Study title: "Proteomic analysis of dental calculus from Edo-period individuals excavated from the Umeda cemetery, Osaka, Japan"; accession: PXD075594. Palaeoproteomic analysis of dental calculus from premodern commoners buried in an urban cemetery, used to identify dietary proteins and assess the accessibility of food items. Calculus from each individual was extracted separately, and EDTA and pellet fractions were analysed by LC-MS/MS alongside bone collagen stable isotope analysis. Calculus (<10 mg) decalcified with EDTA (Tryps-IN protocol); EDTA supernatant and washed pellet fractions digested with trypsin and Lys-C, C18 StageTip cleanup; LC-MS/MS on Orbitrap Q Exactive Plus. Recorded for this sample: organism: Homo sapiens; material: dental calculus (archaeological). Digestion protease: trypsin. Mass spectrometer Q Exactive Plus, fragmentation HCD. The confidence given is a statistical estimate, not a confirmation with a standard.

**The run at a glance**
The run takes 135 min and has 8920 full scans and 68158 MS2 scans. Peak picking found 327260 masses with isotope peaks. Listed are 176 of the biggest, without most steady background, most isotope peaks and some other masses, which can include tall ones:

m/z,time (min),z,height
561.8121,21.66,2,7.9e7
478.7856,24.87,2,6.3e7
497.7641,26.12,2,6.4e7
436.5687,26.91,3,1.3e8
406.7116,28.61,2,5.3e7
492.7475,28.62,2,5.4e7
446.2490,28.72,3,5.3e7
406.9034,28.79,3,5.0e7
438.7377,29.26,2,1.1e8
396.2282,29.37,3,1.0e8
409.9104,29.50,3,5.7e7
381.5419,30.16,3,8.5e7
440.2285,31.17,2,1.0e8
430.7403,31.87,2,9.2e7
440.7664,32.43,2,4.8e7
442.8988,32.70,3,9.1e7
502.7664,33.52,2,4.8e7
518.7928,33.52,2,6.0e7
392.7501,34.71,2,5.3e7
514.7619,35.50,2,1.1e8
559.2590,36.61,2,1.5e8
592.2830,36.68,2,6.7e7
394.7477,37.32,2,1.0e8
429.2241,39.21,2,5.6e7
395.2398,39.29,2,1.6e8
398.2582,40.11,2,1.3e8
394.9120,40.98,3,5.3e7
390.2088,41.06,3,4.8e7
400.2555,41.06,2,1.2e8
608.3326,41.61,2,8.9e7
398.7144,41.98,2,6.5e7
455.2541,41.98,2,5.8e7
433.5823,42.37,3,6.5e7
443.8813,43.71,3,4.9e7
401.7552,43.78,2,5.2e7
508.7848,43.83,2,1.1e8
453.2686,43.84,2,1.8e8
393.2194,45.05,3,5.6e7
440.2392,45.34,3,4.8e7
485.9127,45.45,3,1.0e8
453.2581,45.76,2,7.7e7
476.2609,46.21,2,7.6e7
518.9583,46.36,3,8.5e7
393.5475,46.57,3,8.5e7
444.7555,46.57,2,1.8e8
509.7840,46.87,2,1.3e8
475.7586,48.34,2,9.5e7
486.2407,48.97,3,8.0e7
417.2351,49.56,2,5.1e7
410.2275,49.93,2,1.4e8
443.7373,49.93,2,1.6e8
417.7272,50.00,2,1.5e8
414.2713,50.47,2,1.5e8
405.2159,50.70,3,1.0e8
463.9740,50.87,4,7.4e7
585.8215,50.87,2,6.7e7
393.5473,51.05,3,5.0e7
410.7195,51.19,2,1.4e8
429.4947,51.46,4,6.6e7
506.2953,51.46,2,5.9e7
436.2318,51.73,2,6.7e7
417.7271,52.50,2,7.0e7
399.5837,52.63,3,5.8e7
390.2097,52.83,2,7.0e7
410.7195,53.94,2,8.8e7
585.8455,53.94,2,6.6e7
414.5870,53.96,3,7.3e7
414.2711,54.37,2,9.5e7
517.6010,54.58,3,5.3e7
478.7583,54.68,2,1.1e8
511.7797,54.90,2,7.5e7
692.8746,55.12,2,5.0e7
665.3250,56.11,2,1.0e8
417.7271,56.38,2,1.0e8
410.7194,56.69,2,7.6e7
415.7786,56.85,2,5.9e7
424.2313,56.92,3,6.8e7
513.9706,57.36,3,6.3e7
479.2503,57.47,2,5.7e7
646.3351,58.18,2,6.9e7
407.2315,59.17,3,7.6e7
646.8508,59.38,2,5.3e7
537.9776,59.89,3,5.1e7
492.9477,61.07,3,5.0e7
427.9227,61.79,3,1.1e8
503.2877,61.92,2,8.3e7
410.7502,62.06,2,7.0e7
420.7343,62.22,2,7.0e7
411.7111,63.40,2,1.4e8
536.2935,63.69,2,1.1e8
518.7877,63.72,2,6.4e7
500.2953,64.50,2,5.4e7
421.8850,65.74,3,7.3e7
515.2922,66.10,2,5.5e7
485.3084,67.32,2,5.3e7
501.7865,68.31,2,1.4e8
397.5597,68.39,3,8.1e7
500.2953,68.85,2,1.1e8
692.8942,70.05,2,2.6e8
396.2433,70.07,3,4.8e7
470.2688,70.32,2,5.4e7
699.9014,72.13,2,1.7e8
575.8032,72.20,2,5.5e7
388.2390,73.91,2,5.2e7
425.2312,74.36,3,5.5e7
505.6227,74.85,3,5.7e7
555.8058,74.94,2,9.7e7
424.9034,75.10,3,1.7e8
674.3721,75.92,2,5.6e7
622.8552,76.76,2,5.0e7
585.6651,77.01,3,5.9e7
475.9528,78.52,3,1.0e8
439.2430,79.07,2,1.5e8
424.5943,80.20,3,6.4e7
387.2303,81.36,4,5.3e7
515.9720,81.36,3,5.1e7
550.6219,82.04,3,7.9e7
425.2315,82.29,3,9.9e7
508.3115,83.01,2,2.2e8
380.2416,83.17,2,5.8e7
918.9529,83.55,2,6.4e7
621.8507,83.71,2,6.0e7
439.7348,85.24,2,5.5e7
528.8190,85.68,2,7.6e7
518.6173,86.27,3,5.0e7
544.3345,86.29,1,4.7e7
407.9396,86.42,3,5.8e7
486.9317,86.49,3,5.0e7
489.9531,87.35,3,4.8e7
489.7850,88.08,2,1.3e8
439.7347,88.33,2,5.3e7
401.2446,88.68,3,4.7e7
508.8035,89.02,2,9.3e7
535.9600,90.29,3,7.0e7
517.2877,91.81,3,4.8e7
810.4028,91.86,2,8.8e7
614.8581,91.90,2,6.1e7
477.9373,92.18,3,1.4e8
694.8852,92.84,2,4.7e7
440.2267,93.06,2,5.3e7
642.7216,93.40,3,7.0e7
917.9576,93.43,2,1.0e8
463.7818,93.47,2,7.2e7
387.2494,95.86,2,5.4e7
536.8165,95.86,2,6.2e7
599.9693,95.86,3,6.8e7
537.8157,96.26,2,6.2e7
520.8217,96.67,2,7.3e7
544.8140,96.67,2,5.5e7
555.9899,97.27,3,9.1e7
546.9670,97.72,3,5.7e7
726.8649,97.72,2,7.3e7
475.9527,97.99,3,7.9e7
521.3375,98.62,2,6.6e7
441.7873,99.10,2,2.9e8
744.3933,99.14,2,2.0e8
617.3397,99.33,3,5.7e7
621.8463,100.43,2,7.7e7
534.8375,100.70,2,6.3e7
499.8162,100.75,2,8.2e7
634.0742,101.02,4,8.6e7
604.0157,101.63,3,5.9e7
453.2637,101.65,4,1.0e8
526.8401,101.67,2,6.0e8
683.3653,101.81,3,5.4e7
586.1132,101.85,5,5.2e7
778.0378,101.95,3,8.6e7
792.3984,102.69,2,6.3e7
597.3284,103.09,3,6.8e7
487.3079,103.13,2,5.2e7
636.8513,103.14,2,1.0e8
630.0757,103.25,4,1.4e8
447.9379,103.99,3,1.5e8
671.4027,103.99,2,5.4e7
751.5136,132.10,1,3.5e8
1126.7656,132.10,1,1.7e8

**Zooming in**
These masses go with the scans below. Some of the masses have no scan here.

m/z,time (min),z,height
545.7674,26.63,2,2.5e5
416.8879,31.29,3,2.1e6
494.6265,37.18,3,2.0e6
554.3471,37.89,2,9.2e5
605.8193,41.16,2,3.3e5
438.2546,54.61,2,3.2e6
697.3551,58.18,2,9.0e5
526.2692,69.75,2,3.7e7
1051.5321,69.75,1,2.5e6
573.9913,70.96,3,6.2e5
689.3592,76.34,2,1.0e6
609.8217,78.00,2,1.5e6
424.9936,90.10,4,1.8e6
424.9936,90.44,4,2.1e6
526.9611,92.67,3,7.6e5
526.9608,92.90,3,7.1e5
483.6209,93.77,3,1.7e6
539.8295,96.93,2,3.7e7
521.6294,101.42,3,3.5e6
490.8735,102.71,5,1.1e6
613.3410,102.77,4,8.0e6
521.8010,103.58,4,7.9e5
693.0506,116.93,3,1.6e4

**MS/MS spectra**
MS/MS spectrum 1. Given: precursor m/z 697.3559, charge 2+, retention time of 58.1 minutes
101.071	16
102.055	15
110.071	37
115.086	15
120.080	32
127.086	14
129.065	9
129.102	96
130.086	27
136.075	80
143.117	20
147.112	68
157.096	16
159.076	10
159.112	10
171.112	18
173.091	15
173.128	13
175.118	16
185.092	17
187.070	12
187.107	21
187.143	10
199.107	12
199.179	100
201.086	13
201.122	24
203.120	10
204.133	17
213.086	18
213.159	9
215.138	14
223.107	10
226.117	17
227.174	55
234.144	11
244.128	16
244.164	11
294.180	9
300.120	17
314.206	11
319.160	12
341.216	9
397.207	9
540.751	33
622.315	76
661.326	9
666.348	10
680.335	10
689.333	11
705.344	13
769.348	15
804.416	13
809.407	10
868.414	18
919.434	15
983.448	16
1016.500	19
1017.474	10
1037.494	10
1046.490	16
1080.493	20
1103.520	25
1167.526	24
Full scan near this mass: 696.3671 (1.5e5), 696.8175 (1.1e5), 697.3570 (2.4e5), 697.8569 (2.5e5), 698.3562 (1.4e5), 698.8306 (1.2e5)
Marked peaks: 147.112 [y1], 234.144 [y2], 397.207 [y3], 622.315 [y5], 769.348 [y6], 868.414 [y7], 983.448 [y8], 1080.493 [y9], 540.751 [y9++], 1167.526 [y10], 227.174 [b2], 314.206 [b3], 129.102 [y1-H2O], 130.086 [y1-NH3], 804.416 [y7-CH4SO], 1016.500 [y9-CH4SO], 199.179 [a2], 157.096 [internal SP-CO], 173.128 [internal IS-CO], 185.092 [internal SP], 201.122 [internal IS], 213.086 [internal PD], 226.117 [internal PQ], 300.120 [internal SPD], 101.071 [Q immonium], 136.075 [Y immonium]
ID: IISPDVM(+15.99)PQYSK
Match probability: 99%

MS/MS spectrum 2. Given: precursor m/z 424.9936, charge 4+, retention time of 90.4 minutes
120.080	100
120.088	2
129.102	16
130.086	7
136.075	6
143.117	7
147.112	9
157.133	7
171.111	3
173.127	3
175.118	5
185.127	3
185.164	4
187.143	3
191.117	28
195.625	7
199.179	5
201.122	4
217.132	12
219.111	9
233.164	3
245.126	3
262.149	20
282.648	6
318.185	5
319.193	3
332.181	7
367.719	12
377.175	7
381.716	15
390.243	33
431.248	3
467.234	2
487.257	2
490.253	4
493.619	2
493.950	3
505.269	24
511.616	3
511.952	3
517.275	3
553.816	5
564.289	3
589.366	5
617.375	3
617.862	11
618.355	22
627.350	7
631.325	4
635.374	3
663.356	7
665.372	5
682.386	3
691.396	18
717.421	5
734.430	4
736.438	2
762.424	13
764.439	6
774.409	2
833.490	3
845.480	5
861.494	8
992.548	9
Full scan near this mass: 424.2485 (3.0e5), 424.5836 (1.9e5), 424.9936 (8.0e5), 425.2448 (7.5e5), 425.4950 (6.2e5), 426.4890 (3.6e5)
Marked peaks: 147.112 [y1], 390.243 [y3], 195.625 [y3++], 505.269 [y4], 618.355 [y5], 717.421 [y6], 617.862 [y10++], 691.396 [y11++], 493.619 [y12+++], 219.111 [b2], 129.102 [y1-H2O], 130.086 [y1-NH3], 487.257 [y4-H2O], 682.386 [y11-H2O++], 191.117 [a2], 217.132 [internal PF-CO], 245.126 [internal PF], 467.234 [internal FYR], 564.289 [internal PFYR], 663.356 [internal PFYRV], 762.424 [internal PFYRVV], 120.080 [F immonium], 136.075 [Y immonium], 493.950 [y12+++ iso1]
ID: FAPFYRVVVLDSRK
Match probability: 99%

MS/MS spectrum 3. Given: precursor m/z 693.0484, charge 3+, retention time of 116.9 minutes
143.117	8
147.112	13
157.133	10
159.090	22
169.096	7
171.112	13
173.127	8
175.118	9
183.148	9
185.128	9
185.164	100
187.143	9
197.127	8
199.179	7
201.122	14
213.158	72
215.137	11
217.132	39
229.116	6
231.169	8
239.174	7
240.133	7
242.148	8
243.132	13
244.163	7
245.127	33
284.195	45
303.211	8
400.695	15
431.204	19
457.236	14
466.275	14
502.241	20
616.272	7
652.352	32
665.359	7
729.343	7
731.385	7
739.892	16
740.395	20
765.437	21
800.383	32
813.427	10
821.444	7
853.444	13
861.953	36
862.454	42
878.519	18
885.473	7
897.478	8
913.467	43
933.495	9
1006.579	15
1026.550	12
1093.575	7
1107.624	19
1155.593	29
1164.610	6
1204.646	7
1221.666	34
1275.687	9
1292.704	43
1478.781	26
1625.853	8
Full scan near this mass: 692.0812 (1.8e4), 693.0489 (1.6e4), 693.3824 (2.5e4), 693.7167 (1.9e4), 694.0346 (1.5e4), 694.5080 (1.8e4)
Marked peaks: 147.112 [y1], 303.211 [y2], 466.275 [y3], 652.352 [y4], 765.437 [y5], 878.519 [y6], 1006.579 [y7], 1107.624 [y8], 1221.666 [y9], 1292.704 [y10], 1478.781 [y11], 739.892 [y11++], 1625.853 [y12], 813.427 [y12++], 861.953 [y13++], 897.478 [y14++], 213.158 [b2], 284.195 [b3], 1204.646 [y9-NH3], 1275.687 [y10-NH3], 731.385 [y11-NH3++], 853.444 [y13-NH3++], 185.164 [a2], 143.117 [internal VA-CO], 169.096 [internal AP], 171.112 [internal VA], 217.132 [internal PF-CO], 240.133 [internal AAP], 242.148 [internal QL], 245.127 [internal PF], 431.204 [internal PFW], 457.236 [internal NTQL], 502.241 [internal APFW], 159.090 [W immonium], 740.395 [y11++ iso1], 862.454 [y13++ iso1]
ID: LVAAPFWANTQLLWYRK
Match probability: 99%

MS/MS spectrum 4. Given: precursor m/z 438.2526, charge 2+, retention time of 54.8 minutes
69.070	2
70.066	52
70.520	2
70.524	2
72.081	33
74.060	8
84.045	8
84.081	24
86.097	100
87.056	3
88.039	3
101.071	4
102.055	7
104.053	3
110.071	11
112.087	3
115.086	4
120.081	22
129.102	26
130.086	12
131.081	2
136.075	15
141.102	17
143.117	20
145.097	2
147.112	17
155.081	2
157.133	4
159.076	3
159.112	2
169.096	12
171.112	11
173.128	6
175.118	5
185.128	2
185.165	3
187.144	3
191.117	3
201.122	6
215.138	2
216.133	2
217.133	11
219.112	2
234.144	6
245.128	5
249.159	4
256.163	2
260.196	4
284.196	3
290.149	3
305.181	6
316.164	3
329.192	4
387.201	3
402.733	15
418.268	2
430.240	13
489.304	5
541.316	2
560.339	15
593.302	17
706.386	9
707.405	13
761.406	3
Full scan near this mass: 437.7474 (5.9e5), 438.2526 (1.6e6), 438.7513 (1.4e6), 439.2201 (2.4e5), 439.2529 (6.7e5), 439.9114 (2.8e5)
Marked peaks: 147.112 [y1], 234.144 [y2], 305.181 [y3], 418.268 [y4], 489.304 [y5], 560.339 [y6], 707.405 [y7], 402.733 [y8++], 169.096 [b2], 316.164 [b3], 387.201 [b4], 129.102 [y1-H2O], 130.086 [y1-NH3], 216.133 [y2-H2O], 201.122 [y4-NH3++], 141.102 [a2], 131.081 [internal AS-CO], 157.133 [internal AL-CO], 159.076 [internal AS], 185.128 [internal AL], 191.117 [internal FA-CO], 217.133 [internal PF-CO], 219.112 [internal FA], 245.128 [internal PF], 256.163 [internal AAL], 290.149 [internal FAA], 70.066 [P immonium], 84.081 [K-NH3 immonium], 86.097 [L/I immonium], 120.081 [F immonium]
ID: APFAALASK
Match probability: 99%

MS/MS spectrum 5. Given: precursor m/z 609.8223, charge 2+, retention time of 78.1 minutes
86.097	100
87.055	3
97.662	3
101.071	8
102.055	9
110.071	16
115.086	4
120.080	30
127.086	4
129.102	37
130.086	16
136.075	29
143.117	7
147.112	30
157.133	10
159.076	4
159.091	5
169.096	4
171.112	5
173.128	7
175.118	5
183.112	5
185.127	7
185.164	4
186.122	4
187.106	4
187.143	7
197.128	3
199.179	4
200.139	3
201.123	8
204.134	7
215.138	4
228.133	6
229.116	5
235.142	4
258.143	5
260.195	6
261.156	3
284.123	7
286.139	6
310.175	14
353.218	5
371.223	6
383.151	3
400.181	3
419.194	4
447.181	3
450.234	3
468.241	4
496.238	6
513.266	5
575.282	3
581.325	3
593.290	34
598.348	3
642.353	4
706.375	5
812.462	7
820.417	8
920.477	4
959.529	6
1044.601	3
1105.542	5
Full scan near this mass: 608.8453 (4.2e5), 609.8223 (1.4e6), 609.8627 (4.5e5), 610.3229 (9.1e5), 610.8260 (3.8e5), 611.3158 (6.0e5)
Marked peaks: 147.112 [y1], 310.175 [y2], 496.238 [y4], 593.290 [y5], 706.375 [y6], 820.417 [y7], 1105.542 [y10], 229.116 [b2], 286.139 [b3], 513.266 [b5], 129.102 [y1-H2O], 130.086 [y1-NH3], 575.282 [y5-H2O], 201.123 [a2], 258.143 [a3], 143.117 [internal GL-CO], 169.096 [internal PA], 171.112 [internal GL], 200.139 [internal LN-CO], 228.133 [internal LN], 284.123 [internal PAD], 400.181 [internal N(+0.98)GLN], 86.097 [L/I immonium], 87.055 [N immonium], 136.075 [Y immonium]
ID: LN(+0.98)GLNIPADYK
Match probability: 98%

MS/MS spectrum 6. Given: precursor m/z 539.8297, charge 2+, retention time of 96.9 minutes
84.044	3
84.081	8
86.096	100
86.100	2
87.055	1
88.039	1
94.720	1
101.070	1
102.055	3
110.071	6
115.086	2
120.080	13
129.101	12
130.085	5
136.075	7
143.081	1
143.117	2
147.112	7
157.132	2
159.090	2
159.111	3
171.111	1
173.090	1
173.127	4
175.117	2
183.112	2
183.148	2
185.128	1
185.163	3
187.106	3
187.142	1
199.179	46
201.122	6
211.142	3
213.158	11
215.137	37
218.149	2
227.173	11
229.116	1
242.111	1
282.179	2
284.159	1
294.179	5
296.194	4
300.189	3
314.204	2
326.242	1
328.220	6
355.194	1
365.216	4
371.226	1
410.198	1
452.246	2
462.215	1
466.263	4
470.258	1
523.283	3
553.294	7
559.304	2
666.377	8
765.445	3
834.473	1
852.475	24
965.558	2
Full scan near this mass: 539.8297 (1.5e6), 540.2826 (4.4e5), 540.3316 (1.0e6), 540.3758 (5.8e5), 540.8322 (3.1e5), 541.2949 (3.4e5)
Marked peaks: 147.112 [y1], 294.179 [y2], 365.216 [y3], 466.263 [y4], 553.294 [y5], 666.377 [y6], 765.445 [y7], 852.475 [y8], 965.558 [y9], 227.173 [b2], 314.204 [b3], 129.101 [y1-H2O], 130.085 [y1-NH3], 834.473 [y8-H2O], 296.194 [b3-H2O], 199.179 [a2], 159.111 [internal SV-CO], 173.090 [internal TA], 173.127 [internal IS-CO], 183.112 [internal IS-H2O], 185.163 [internal VL-CO], 187.106 [internal SV], 201.122 [internal IS], 213.158 [internal VL], 282.179 [internal ISV-H2O], 300.189 [internal ISV], 84.081 [K-NH3 immonium], 86.096 [L/I immonium], 120.080 [F immonium]
ID: IISVLSTAFK
Match probability: 99%

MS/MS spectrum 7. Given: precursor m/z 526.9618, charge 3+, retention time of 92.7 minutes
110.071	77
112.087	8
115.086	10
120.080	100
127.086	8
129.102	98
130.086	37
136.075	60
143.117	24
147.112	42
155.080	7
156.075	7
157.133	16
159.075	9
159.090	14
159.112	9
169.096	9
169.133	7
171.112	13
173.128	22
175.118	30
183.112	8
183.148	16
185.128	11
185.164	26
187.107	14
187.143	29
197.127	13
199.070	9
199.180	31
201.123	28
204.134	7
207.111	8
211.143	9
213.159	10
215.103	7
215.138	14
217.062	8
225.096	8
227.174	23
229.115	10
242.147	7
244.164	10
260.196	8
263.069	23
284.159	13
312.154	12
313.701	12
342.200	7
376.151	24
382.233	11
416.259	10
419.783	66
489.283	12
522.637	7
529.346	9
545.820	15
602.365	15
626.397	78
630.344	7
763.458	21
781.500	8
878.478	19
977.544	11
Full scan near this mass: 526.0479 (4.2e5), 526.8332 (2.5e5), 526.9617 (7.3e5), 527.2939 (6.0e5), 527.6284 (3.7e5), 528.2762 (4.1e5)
Marked peaks: 175.118 [y1], 416.259 [y4], 529.346 [y5], 626.397 [y6], 313.701 [y6++], 763.458 [y7], 382.233 [y7++], 878.478 [y8], 977.544 [y9], 489.283 [y9++], 545.820 [y10++], 602.365 [y11++], 263.069 [b2], 376.151 [b3], 199.070 [b2-CH4SO], 312.154 [b3-CH4SO], 242.147 [internal VAA], 342.200 [internal DIL], 110.071 [H immonium], 112.087 [R-NH3 immonium]
ID: M(+15.99)DILLVDHPLVAAR
Match probability: 99%

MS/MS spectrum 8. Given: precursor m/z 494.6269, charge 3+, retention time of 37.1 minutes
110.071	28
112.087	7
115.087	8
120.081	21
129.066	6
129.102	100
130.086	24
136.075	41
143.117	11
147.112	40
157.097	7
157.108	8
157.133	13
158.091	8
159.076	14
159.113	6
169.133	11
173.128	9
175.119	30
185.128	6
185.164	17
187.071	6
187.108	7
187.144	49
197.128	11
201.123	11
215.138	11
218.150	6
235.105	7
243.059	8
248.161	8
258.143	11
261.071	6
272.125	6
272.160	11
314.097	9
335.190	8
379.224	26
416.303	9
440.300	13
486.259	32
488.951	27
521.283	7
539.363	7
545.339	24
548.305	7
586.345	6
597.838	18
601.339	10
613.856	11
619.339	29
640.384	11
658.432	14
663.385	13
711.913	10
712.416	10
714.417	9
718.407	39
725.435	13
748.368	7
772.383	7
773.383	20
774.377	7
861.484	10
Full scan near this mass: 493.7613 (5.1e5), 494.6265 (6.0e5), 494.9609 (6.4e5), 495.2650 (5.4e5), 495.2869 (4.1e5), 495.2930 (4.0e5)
Marked peaks: 175.119 [y1], 601.339 [y5], 379.224 [y6++], 613.856 [y11++], 663.385 [y12++], 440.300 [b4], 539.363 [b5], 725.435 [b7], 597.838 [b11++], 157.108 [y1-H2O], 158.091 [y1-NH3], 120.081 [b2-NH3++], 488.951 [prec-NH3+++], 112.087 [R-NH3 immonium]
ID: RVALVADRNAQIR
Match probability: 99%

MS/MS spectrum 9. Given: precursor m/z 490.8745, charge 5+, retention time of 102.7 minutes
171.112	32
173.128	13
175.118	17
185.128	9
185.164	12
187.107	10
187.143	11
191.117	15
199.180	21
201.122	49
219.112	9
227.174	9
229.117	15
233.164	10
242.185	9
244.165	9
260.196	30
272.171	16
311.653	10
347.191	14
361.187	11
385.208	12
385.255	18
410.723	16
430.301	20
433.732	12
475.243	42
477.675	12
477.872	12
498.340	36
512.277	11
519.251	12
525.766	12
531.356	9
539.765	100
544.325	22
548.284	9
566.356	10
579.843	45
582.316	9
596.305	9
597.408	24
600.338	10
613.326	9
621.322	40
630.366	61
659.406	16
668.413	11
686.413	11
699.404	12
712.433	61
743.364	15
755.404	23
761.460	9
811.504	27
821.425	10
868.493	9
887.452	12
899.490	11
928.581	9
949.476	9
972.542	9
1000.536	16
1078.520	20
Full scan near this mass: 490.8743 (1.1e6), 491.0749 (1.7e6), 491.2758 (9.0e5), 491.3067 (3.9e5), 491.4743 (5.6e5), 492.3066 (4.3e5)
Marked peaks: 260.196 [y2], 187.143 [y3++], 430.301 [y4], 544.325 [y10++], 579.843 [y11++], 630.366 [y12++], 311.653 [b6++], 361.187 [b7++], 410.723 [b8++], 949.476 [b9], 475.243 [b9++], 1078.520 [b10], 539.765 [b10++], 596.305 [b11++], 242.185 [y2-H2O], 686.413 [y7-NH3]
ID: AGEAHRVVEEITAVREATTGLLK
Match probability: 99%

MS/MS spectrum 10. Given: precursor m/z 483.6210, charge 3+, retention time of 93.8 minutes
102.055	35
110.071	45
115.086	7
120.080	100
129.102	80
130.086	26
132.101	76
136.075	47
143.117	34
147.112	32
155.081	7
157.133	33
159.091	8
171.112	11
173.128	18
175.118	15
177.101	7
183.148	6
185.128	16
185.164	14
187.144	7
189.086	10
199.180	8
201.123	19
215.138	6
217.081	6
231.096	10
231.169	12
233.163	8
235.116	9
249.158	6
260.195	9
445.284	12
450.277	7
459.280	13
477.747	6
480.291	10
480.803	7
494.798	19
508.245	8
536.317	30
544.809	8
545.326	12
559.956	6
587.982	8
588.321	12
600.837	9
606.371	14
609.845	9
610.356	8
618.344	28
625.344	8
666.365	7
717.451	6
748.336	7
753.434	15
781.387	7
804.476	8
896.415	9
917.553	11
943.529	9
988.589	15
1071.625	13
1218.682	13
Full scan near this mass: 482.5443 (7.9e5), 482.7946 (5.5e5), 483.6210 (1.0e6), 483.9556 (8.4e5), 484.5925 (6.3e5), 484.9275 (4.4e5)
Marked peaks: 132.101 [y1], 231.169 [y2], 804.476 [b7], 917.553 [b8], 459.280 [b8++], 988.589 [b9], 494.798 [b9++], 545.326 [b10++], 1218.682 [b11], 609.845 [b11++], 450.277 [b8-H2O++], 1071.625 [b10-H2O], 536.317 [b10-H2O++], 600.837 [b11-H2O++], 102.055 [E immonium], 120.080 [F immonium]
ID: KFTRIASLATEVI
Match probability: 99%

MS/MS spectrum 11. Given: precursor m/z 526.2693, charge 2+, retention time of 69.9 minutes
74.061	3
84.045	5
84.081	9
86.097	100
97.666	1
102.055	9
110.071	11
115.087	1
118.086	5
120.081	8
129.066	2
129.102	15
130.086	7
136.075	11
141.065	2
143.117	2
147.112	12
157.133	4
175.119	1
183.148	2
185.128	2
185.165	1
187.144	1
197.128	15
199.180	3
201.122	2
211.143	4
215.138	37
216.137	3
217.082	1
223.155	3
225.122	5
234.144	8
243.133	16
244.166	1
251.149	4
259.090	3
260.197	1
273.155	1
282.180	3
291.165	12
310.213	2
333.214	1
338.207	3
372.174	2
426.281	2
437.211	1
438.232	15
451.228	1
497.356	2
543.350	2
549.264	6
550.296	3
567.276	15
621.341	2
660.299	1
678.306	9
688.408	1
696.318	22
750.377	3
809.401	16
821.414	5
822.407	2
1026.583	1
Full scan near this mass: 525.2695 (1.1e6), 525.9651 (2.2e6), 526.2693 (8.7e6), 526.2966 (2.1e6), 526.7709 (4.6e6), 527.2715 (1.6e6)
Marked peaks: 147.112 [y1], 234.144 [y2], 291.165 [y3], 438.232 [y4], 567.276 [y5], 696.318 [y6], 809.401 [y7], 243.133 [b2], 129.102 [y1-H2O], 130.086 [y1-NH3], 273.155 [y3-H2O], 549.264 [y5-H2O], 678.306 [y6-H2O], 225.122 [b2-H2O], 338.207 [b3-H2O], 102.055 [a1], 215.138 [a2], 259.090 [internal EE], 372.174 [internal LEE], 84.045 [E-H2O immonium], 84.081 [K-NH3 immonium], 86.097 [L/I immonium], 120.081 [F immonium]
ID: ELLEEFGSK
Match probability: 99%

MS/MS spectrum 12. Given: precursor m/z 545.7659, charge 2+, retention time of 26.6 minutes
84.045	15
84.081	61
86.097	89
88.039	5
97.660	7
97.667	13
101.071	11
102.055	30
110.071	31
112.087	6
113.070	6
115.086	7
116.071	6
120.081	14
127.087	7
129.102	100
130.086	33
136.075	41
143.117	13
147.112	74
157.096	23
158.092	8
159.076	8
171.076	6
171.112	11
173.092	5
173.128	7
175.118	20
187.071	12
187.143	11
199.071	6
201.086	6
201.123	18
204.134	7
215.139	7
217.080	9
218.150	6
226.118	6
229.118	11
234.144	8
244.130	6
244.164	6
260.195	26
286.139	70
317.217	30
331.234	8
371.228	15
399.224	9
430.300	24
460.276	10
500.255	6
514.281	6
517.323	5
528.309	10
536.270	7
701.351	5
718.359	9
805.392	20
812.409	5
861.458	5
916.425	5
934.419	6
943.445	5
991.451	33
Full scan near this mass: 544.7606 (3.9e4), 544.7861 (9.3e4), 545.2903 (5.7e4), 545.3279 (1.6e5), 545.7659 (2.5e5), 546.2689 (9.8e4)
Marked peaks: 147.112 [y1], 260.195 [y2], 331.234 [y3], 460.276 [y4], 718.359 [y6], 805.392 [y7], 991.451 [y9], 157.096 [b2], 286.139 [b3], 130.086 [y1-NH3], 916.425 [y8-H2O], 129.102 [a2], 159.076 [internal GE-CO], 173.092 [internal EA-CO], 187.071 [internal GE], 199.071 [internal ES-H2O], 201.086 [internal EA], 217.080 [internal ES], 84.045 [E-H2O immonium], 84.081 [K-NH3 immonium], 86.097 [L/I immonium], 102.055 [E immonium]
ID: VGESEEEALK
Match probability: 50%
Competing matches: VGESEEEAIK [50%]
These differ only by I and L, which have the same mass.

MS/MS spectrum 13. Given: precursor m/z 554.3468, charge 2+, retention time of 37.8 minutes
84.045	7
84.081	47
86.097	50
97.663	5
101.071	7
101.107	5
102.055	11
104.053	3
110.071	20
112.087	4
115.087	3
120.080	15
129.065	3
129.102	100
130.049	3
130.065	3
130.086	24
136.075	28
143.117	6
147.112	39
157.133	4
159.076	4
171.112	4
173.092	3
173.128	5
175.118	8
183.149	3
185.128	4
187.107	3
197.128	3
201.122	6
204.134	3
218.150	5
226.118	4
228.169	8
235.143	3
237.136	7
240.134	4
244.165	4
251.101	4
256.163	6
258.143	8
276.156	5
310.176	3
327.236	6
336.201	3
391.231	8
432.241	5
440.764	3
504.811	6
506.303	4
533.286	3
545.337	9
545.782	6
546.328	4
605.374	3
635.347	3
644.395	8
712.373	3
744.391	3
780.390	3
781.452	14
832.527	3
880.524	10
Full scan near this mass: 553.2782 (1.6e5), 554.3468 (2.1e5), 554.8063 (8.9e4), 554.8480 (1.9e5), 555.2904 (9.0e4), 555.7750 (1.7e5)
Marked peaks: 147.112 [y1], 276.156 [y2], 432.241 [y4], 545.337 [y5], 644.395 [y6], 781.452 [y7], 391.231 [y7++], 880.524 [y8], 440.764 [y8++], 504.811 [y9++], 228.169 [b2], 327.236 [b3], 832.527 [b8], 129.102 [y1-H2O], 130.086 [y1-NH3], 258.143 [y2-H2O], 336.201 [internal VHV], 84.045 [E-H2O immonium], 84.081 [K-NH3 immonium], 86.097 [L/I immonium], 101.107 [K immonium], 102.055 [E immonium], 110.071 [H immonium]
ID: VKVHVLGVEK
Match probability: 99%

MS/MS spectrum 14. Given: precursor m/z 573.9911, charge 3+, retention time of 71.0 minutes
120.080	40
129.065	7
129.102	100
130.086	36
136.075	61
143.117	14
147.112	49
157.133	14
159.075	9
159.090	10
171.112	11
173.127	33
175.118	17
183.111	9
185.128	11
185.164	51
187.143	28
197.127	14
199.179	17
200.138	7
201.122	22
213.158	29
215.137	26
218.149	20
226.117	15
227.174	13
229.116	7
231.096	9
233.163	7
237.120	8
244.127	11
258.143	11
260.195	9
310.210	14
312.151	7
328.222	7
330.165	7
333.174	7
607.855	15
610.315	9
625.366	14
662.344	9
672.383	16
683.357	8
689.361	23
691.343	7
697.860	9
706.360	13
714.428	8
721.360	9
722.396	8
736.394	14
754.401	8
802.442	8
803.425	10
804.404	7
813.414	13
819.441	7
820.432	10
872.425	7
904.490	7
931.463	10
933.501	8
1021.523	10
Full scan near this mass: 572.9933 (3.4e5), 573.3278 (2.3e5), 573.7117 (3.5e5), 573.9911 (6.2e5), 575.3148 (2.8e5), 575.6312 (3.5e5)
Marked peaks: 147.112 [y1], 218.149 [y2], 689.361 [y7], 802.442 [y8], 662.344 [y15++], 697.860 [y16++], 754.401 [y17++], 213.158 [b2], 129.102 [y1-H2O], 130.086 [y1-NH3], 200.138 [y2-H2O], 201.122 [y2-NH3], 625.366 [y7-CH4SO], 185.164 [a2]
ID: VIIAGAGGAAHLPGM(+15.99)VAAK
Match probability: 90%

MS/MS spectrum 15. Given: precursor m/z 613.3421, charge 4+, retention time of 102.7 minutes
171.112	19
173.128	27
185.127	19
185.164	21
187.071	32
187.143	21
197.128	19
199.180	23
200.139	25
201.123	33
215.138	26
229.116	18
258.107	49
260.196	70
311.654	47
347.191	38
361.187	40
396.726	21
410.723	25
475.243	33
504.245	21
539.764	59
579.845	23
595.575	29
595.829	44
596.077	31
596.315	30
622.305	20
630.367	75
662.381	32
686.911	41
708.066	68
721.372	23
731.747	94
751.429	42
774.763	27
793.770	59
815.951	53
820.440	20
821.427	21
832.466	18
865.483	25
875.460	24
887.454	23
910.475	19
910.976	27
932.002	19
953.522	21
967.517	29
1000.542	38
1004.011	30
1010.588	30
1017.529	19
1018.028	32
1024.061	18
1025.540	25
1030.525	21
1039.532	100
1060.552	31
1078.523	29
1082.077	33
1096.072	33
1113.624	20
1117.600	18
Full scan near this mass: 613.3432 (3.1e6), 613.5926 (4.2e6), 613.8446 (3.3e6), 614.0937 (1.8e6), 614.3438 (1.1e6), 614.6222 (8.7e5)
The same neutral mass as scan 9, in a different charge state and at about the same time. Recurring here: that scan's b8++, b9++, b10, b10++, y2, y3++, y11++ and y12++.
Marked peaks: 260.196 [y2], 187.143 [y3++], 832.466 [y8], 579.845 [y11++], 630.367 [y12++], 686.911 [y13++], 751.429 [y14++], 815.951 [y15++], 865.483 [y16++], 662.381 [y18+++], 708.066 [y19+++], 731.747 [y20+++], 774.763 [y21+++], 793.770 [y22+++], 595.575 [y22++++], 258.107 [b3], 622.305 [b6], 311.654 [b6++], 721.372 [b7], 361.187 [b7++], 820.440 [b8], 410.723 [b8++], 475.243 [b9++], 1078.523 [b10], 539.764 [b10++], 1039.532 [b20++], 1096.072 [b21++], 1030.525 [b20-H2O++], 171.112 [internal AV], 187.071 [internal GE], 197.128 [internal IT-H2O], 201.123 [internal VE-CO], 215.138 [internal IT], 229.116 [internal VE], 595.829 [y22++++ iso1], 596.077 [y22++++ iso2]
ID: AGEAHRVVEEITAVREATTGLLK
Match probability: 99%

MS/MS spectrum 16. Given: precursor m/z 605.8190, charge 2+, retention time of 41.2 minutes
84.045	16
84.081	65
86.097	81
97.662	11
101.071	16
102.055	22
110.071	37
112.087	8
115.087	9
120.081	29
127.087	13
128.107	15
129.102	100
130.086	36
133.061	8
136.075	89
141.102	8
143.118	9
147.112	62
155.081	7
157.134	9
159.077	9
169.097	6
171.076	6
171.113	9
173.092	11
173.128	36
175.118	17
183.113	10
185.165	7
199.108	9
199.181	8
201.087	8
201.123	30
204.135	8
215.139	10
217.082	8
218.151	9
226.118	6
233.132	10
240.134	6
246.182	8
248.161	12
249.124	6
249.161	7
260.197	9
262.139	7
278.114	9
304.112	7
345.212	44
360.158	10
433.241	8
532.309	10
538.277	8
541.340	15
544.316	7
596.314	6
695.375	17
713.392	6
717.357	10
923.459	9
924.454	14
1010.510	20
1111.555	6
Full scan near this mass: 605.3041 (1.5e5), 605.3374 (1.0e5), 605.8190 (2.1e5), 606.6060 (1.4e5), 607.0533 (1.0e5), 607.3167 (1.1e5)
Marked peaks: 147.112 [y1], 218.151 [y2], 433.241 [y4], 532.309 [y5], 695.375 [y6], 1010.510 [y9], 1111.555 [y10], 201.123 [b2], 129.102 [y1-H2O], 130.086 [y1-NH3], 183.113 [b2-H2O], 173.128 [a2], 304.112 [internal TSD], 84.045 [Q-NH3 immonium], 84.081 [K-NH3 immonium], 86.097 [L/I immonium], 101.071 [Q immonium], 136.075 [Y immonium]
ID: VTSDLYVQSAK
Match probability: 99%

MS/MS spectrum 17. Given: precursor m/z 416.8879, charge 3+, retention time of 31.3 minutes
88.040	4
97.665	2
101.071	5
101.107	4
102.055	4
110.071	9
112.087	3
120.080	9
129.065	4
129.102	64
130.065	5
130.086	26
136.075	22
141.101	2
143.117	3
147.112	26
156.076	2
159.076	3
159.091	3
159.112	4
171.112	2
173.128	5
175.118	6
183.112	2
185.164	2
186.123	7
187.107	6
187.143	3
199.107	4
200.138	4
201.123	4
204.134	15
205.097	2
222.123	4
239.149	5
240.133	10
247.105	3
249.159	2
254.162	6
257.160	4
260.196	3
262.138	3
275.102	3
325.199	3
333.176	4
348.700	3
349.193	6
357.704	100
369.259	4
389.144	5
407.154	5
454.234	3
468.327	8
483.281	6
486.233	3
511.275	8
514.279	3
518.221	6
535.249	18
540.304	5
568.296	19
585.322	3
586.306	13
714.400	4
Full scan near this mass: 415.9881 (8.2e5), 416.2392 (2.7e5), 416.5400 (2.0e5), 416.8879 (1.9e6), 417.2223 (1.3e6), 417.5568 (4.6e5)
Marked peaks: 147.112 [y1], 204.134 [y2], 714.400 [y6], 357.704 [y6++], 257.160 [b2], 535.249 [b4], 129.102 [y1-H2O], 130.086 [y1-NH3], 186.123 [y2-H2O], 187.107 [y2-NH3], 349.193 [y6-NH3++], 239.149 [b2-H2O], 240.133 [b2-NH3], 120.080 [b2-H2O++], 518.221 [b4-NH3], 101.107 [a1], 254.162 [internal PR], 325.199 [internal PRA], 407.154 [internal QYD], 511.275 [internal PRAW], 568.296 [internal PRAWG], 88.040 [D immonium], 101.071 [Q immonium], 112.087 [R-NH3 immonium], 136.075 [Y immonium], 159.091 [W immonium]
ID: KQYDPRAWGK
Match probability: 80%
Competing matches: something unlisted [20%]

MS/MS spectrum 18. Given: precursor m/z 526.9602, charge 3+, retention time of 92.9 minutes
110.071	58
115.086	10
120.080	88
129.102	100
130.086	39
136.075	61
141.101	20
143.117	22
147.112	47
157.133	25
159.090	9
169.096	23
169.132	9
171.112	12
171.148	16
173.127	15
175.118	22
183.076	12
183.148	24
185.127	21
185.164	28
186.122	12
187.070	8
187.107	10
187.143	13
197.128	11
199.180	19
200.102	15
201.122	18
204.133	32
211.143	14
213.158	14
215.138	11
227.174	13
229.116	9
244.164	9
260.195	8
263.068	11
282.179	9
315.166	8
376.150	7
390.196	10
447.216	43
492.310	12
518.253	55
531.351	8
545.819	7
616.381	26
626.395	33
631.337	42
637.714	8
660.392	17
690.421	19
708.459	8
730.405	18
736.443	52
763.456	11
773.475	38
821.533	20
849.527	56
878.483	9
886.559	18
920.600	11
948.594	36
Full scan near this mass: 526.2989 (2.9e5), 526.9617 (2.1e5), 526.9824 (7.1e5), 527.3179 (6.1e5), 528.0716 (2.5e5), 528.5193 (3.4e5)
Same precursor as scan 7 and at about the same time. Shared peaks include that scan's b2, b3, y1, y6, y7, y8 and y10++.
Marked peaks: 175.118 [y1], 626.395 [y6], 763.456 [y7], 878.483 [y8], 545.819 [y10++], 263.068 [b2], 376.150 [b3], 110.071 [H immonium]
ID: M(+15.99)DILLVDHPLVAAR
Match probability: 90%
Probable co-eluting peptide: AQPRVLAIVLAGGEGK (3+), giving 147.112 [y1], 200.102 [b2], 204.133 [y2], 390.196 [y4], 447.216 [y5], 518.253 [y6], 631.337 [y7], 730.405 [y8], 736.443 [b7], 849.527 [b8], 948.594 [b9]

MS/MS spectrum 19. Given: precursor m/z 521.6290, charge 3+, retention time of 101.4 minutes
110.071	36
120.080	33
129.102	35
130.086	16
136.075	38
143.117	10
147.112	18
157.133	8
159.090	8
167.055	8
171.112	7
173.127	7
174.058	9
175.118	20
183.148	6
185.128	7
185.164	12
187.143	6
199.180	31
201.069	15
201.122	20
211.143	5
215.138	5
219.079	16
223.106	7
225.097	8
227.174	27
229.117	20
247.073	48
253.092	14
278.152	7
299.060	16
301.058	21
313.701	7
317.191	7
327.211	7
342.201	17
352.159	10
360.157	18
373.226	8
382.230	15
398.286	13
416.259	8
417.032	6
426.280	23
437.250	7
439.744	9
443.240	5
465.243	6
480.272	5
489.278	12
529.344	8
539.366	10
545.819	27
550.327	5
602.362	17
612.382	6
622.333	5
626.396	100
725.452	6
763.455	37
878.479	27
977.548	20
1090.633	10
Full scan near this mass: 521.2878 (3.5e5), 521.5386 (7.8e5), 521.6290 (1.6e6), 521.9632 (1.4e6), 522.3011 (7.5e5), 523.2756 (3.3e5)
Against scan 18, the neutral mass is about 15.99 Da lighter. Recurring here: scan 18's y1, y6, y7, y8 and y10++. Moved by the same mass: that scan's b2 to 247.073, b3 to 360.157.
Marked peaks: 175.118 [y1], 317.191 [y3], 416.259 [y4], 529.344 [y5], 626.396 [y6], 313.701 [y6++], 763.455 [y7], 382.230 [y7++], 878.479 [y8], 439.744 [y8++], 977.548 [y9], 489.278 [y9++], 1090.633 [y10], 545.819 [y10++], 602.362 [y11++], 247.073 [b2], 360.157 [b3], 480.272 [y9-H2O++], 219.079 [a2], 143.117 [internal VA-CO], 171.112 [internal VA], 183.148 [internal PL-CO], 199.180 [internal IL-CO], 201.122 [internal DI-CO], 211.143 [internal PL], 225.097 [internal DH-CO], 227.174 [internal IL], 229.117 [internal DI], 253.092 [internal DH], 342.201 [internal DIL], 352.159 [internal VDH], 465.243 [internal LVDH], 110.071 [H immonium]
ID: MDILLVDHPLVAAR
Match probability: 99%

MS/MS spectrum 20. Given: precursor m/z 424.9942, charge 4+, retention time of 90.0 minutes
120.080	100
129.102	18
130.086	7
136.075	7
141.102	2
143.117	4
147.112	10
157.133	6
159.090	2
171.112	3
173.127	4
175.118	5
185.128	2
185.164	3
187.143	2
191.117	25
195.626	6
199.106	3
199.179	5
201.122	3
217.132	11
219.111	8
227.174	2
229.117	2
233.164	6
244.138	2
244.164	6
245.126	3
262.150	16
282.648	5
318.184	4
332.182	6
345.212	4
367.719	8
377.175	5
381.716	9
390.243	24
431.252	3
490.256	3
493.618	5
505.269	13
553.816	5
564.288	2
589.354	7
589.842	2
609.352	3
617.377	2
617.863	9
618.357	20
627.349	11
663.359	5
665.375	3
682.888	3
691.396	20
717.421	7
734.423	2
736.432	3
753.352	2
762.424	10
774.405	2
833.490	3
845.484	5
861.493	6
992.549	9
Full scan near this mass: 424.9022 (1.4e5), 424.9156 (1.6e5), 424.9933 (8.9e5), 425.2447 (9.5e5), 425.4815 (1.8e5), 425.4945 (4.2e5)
Same precursor as scan 2 and at about the same time. Shared peaks include that scan's y3, y3++, y4, y5, y6, y10++, y11++ and y12+++.
Marked peaks: 147.112 [y1], 390.243 [y3], 195.626 [y3++], 505.269 [y4], 618.357 [y5], 717.421 [y6], 617.863 [y10++], 691.396 [y11++], 493.618 [y12+++], 219.111 [b2], 129.102 [y1-H2O], 130.086 [y1-NH3], 609.352 [y10-NH3++], 682.888 [y11-NH3++], 191.117 [a2], 201.122 [internal LD-CO], 217.132 [internal PF-CO], 229.117 [internal LD], 244.138 [internal SR], 245.126 [internal PF], 564.288 [internal PFYR], 663.359 [internal PFYRV], 762.424 [internal PFYRVV], 120.080 [F immonium], 136.075 [Y immonium]
ID: FAPFYRVVVLDSRK
Match probability: 99%

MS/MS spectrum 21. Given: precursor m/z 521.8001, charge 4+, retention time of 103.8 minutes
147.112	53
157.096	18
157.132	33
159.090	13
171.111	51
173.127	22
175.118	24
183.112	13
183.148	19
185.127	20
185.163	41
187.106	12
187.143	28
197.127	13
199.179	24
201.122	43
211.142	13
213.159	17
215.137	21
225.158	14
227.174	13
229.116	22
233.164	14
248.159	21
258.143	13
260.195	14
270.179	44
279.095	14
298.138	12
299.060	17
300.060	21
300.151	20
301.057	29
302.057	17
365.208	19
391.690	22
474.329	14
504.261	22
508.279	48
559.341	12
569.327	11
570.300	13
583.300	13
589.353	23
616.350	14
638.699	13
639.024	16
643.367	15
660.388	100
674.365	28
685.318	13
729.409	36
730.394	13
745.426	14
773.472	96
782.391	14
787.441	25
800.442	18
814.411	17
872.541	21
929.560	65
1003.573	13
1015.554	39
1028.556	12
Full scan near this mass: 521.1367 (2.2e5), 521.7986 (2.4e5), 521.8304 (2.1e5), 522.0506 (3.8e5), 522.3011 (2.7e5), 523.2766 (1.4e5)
Marked peaks: 147.112 [y1], 504.261 [y4], 729.409 [y6], 365.208 [y6++], 800.442 [y7], 1028.556 [y9], 643.367 [y17+++], 157.096 [b2], 258.143 [y2-H2O]
ID: GVPSRLGYLLDLAPKDLEK
Match probability: 45%
Competing matches: GVPSRLGYLLDIAPKDLEK [45%]
These differ only by I and L, which have the same mass.

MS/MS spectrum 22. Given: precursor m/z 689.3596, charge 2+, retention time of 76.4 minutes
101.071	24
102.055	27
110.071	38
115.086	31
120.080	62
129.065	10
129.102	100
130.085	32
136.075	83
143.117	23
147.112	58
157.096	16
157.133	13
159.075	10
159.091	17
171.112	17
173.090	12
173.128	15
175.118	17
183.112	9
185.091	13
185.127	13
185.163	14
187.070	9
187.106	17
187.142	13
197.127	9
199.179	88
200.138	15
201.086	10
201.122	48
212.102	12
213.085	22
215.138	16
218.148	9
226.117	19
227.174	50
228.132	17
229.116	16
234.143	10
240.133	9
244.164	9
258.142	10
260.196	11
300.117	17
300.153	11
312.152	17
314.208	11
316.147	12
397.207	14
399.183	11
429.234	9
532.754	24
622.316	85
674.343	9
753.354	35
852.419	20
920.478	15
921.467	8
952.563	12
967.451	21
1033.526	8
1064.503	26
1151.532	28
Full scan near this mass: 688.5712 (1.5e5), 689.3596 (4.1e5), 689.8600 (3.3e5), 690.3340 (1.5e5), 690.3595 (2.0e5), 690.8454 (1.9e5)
Against scan 1, the neutral mass is about 15.99 Da lighter. Shared peaks include that scan's b2, b3, y1, y2, y3 and y5. Shifted by that mass, divided by the ion's charge: scan 1's y6 to 753.354, y7 to 852.419, y8 to 967.451, y9 to 1064.503, y9++ to 532.754.
Marked peaks: 147.112 [y1], 234.143 [y2], 397.207 [y3], 622.316 [y5], 753.354 [y6], 852.419 [y7], 967.451 [y8], 1064.503 [y9], 532.754 [y9++], 1151.532 [y10], 227.174 [b2], 314.208 [b3], 129.102 [y1-H2O], 130.085 [y1-NH3], 199.179 [a2], 300.117 [internal SPD], 312.152 [internal PDV], 399.183 [internal SPDV], 101.071 [Q immonium], 136.075 [Y immonium]
ID: IISPDVMPQYSK
Match probability: 99%

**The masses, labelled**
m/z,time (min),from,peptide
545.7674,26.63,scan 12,VGESEEEALK (I or L uncertain)
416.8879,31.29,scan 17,KQYDPRAWGK (uncertain)
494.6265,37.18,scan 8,RVALVADRNAQIR
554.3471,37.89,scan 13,VKVHVLGVEK
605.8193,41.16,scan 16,VTSDLYVQSAK
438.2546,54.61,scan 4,APFAALASK
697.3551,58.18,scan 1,IISPDVM(+15.99)PQYSK
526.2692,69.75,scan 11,ELLEEFGSK
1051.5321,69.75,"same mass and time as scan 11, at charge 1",ELLEEFGSK
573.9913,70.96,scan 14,VIIAGAGGAAHLPGM(+15.99)VAAK
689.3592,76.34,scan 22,IISPDVMPQYSK
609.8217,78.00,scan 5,LN(+0.98)GLNIPADYK
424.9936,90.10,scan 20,FAPFYRVVVLDSRK
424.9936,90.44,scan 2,FAPFYRVVVLDSRK
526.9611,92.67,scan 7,M(+15.99)DILLVDHPLVAAR
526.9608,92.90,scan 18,M(+15.99)DILLVDHPLVAAR
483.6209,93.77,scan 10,KFTRIASLATEVI
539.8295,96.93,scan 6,IISVLSTAFK
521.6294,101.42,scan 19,MDILLVDHPLVAAR
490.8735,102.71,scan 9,AGEAHRVVEEITAVREATTGLLK
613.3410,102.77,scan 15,AGEAHRVVEEITAVREATTGLLK
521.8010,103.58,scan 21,GVPSRLGYLLDLAPKDLEK (I or L uncertain)
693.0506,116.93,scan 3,LVAAPFWANTQLLWYRK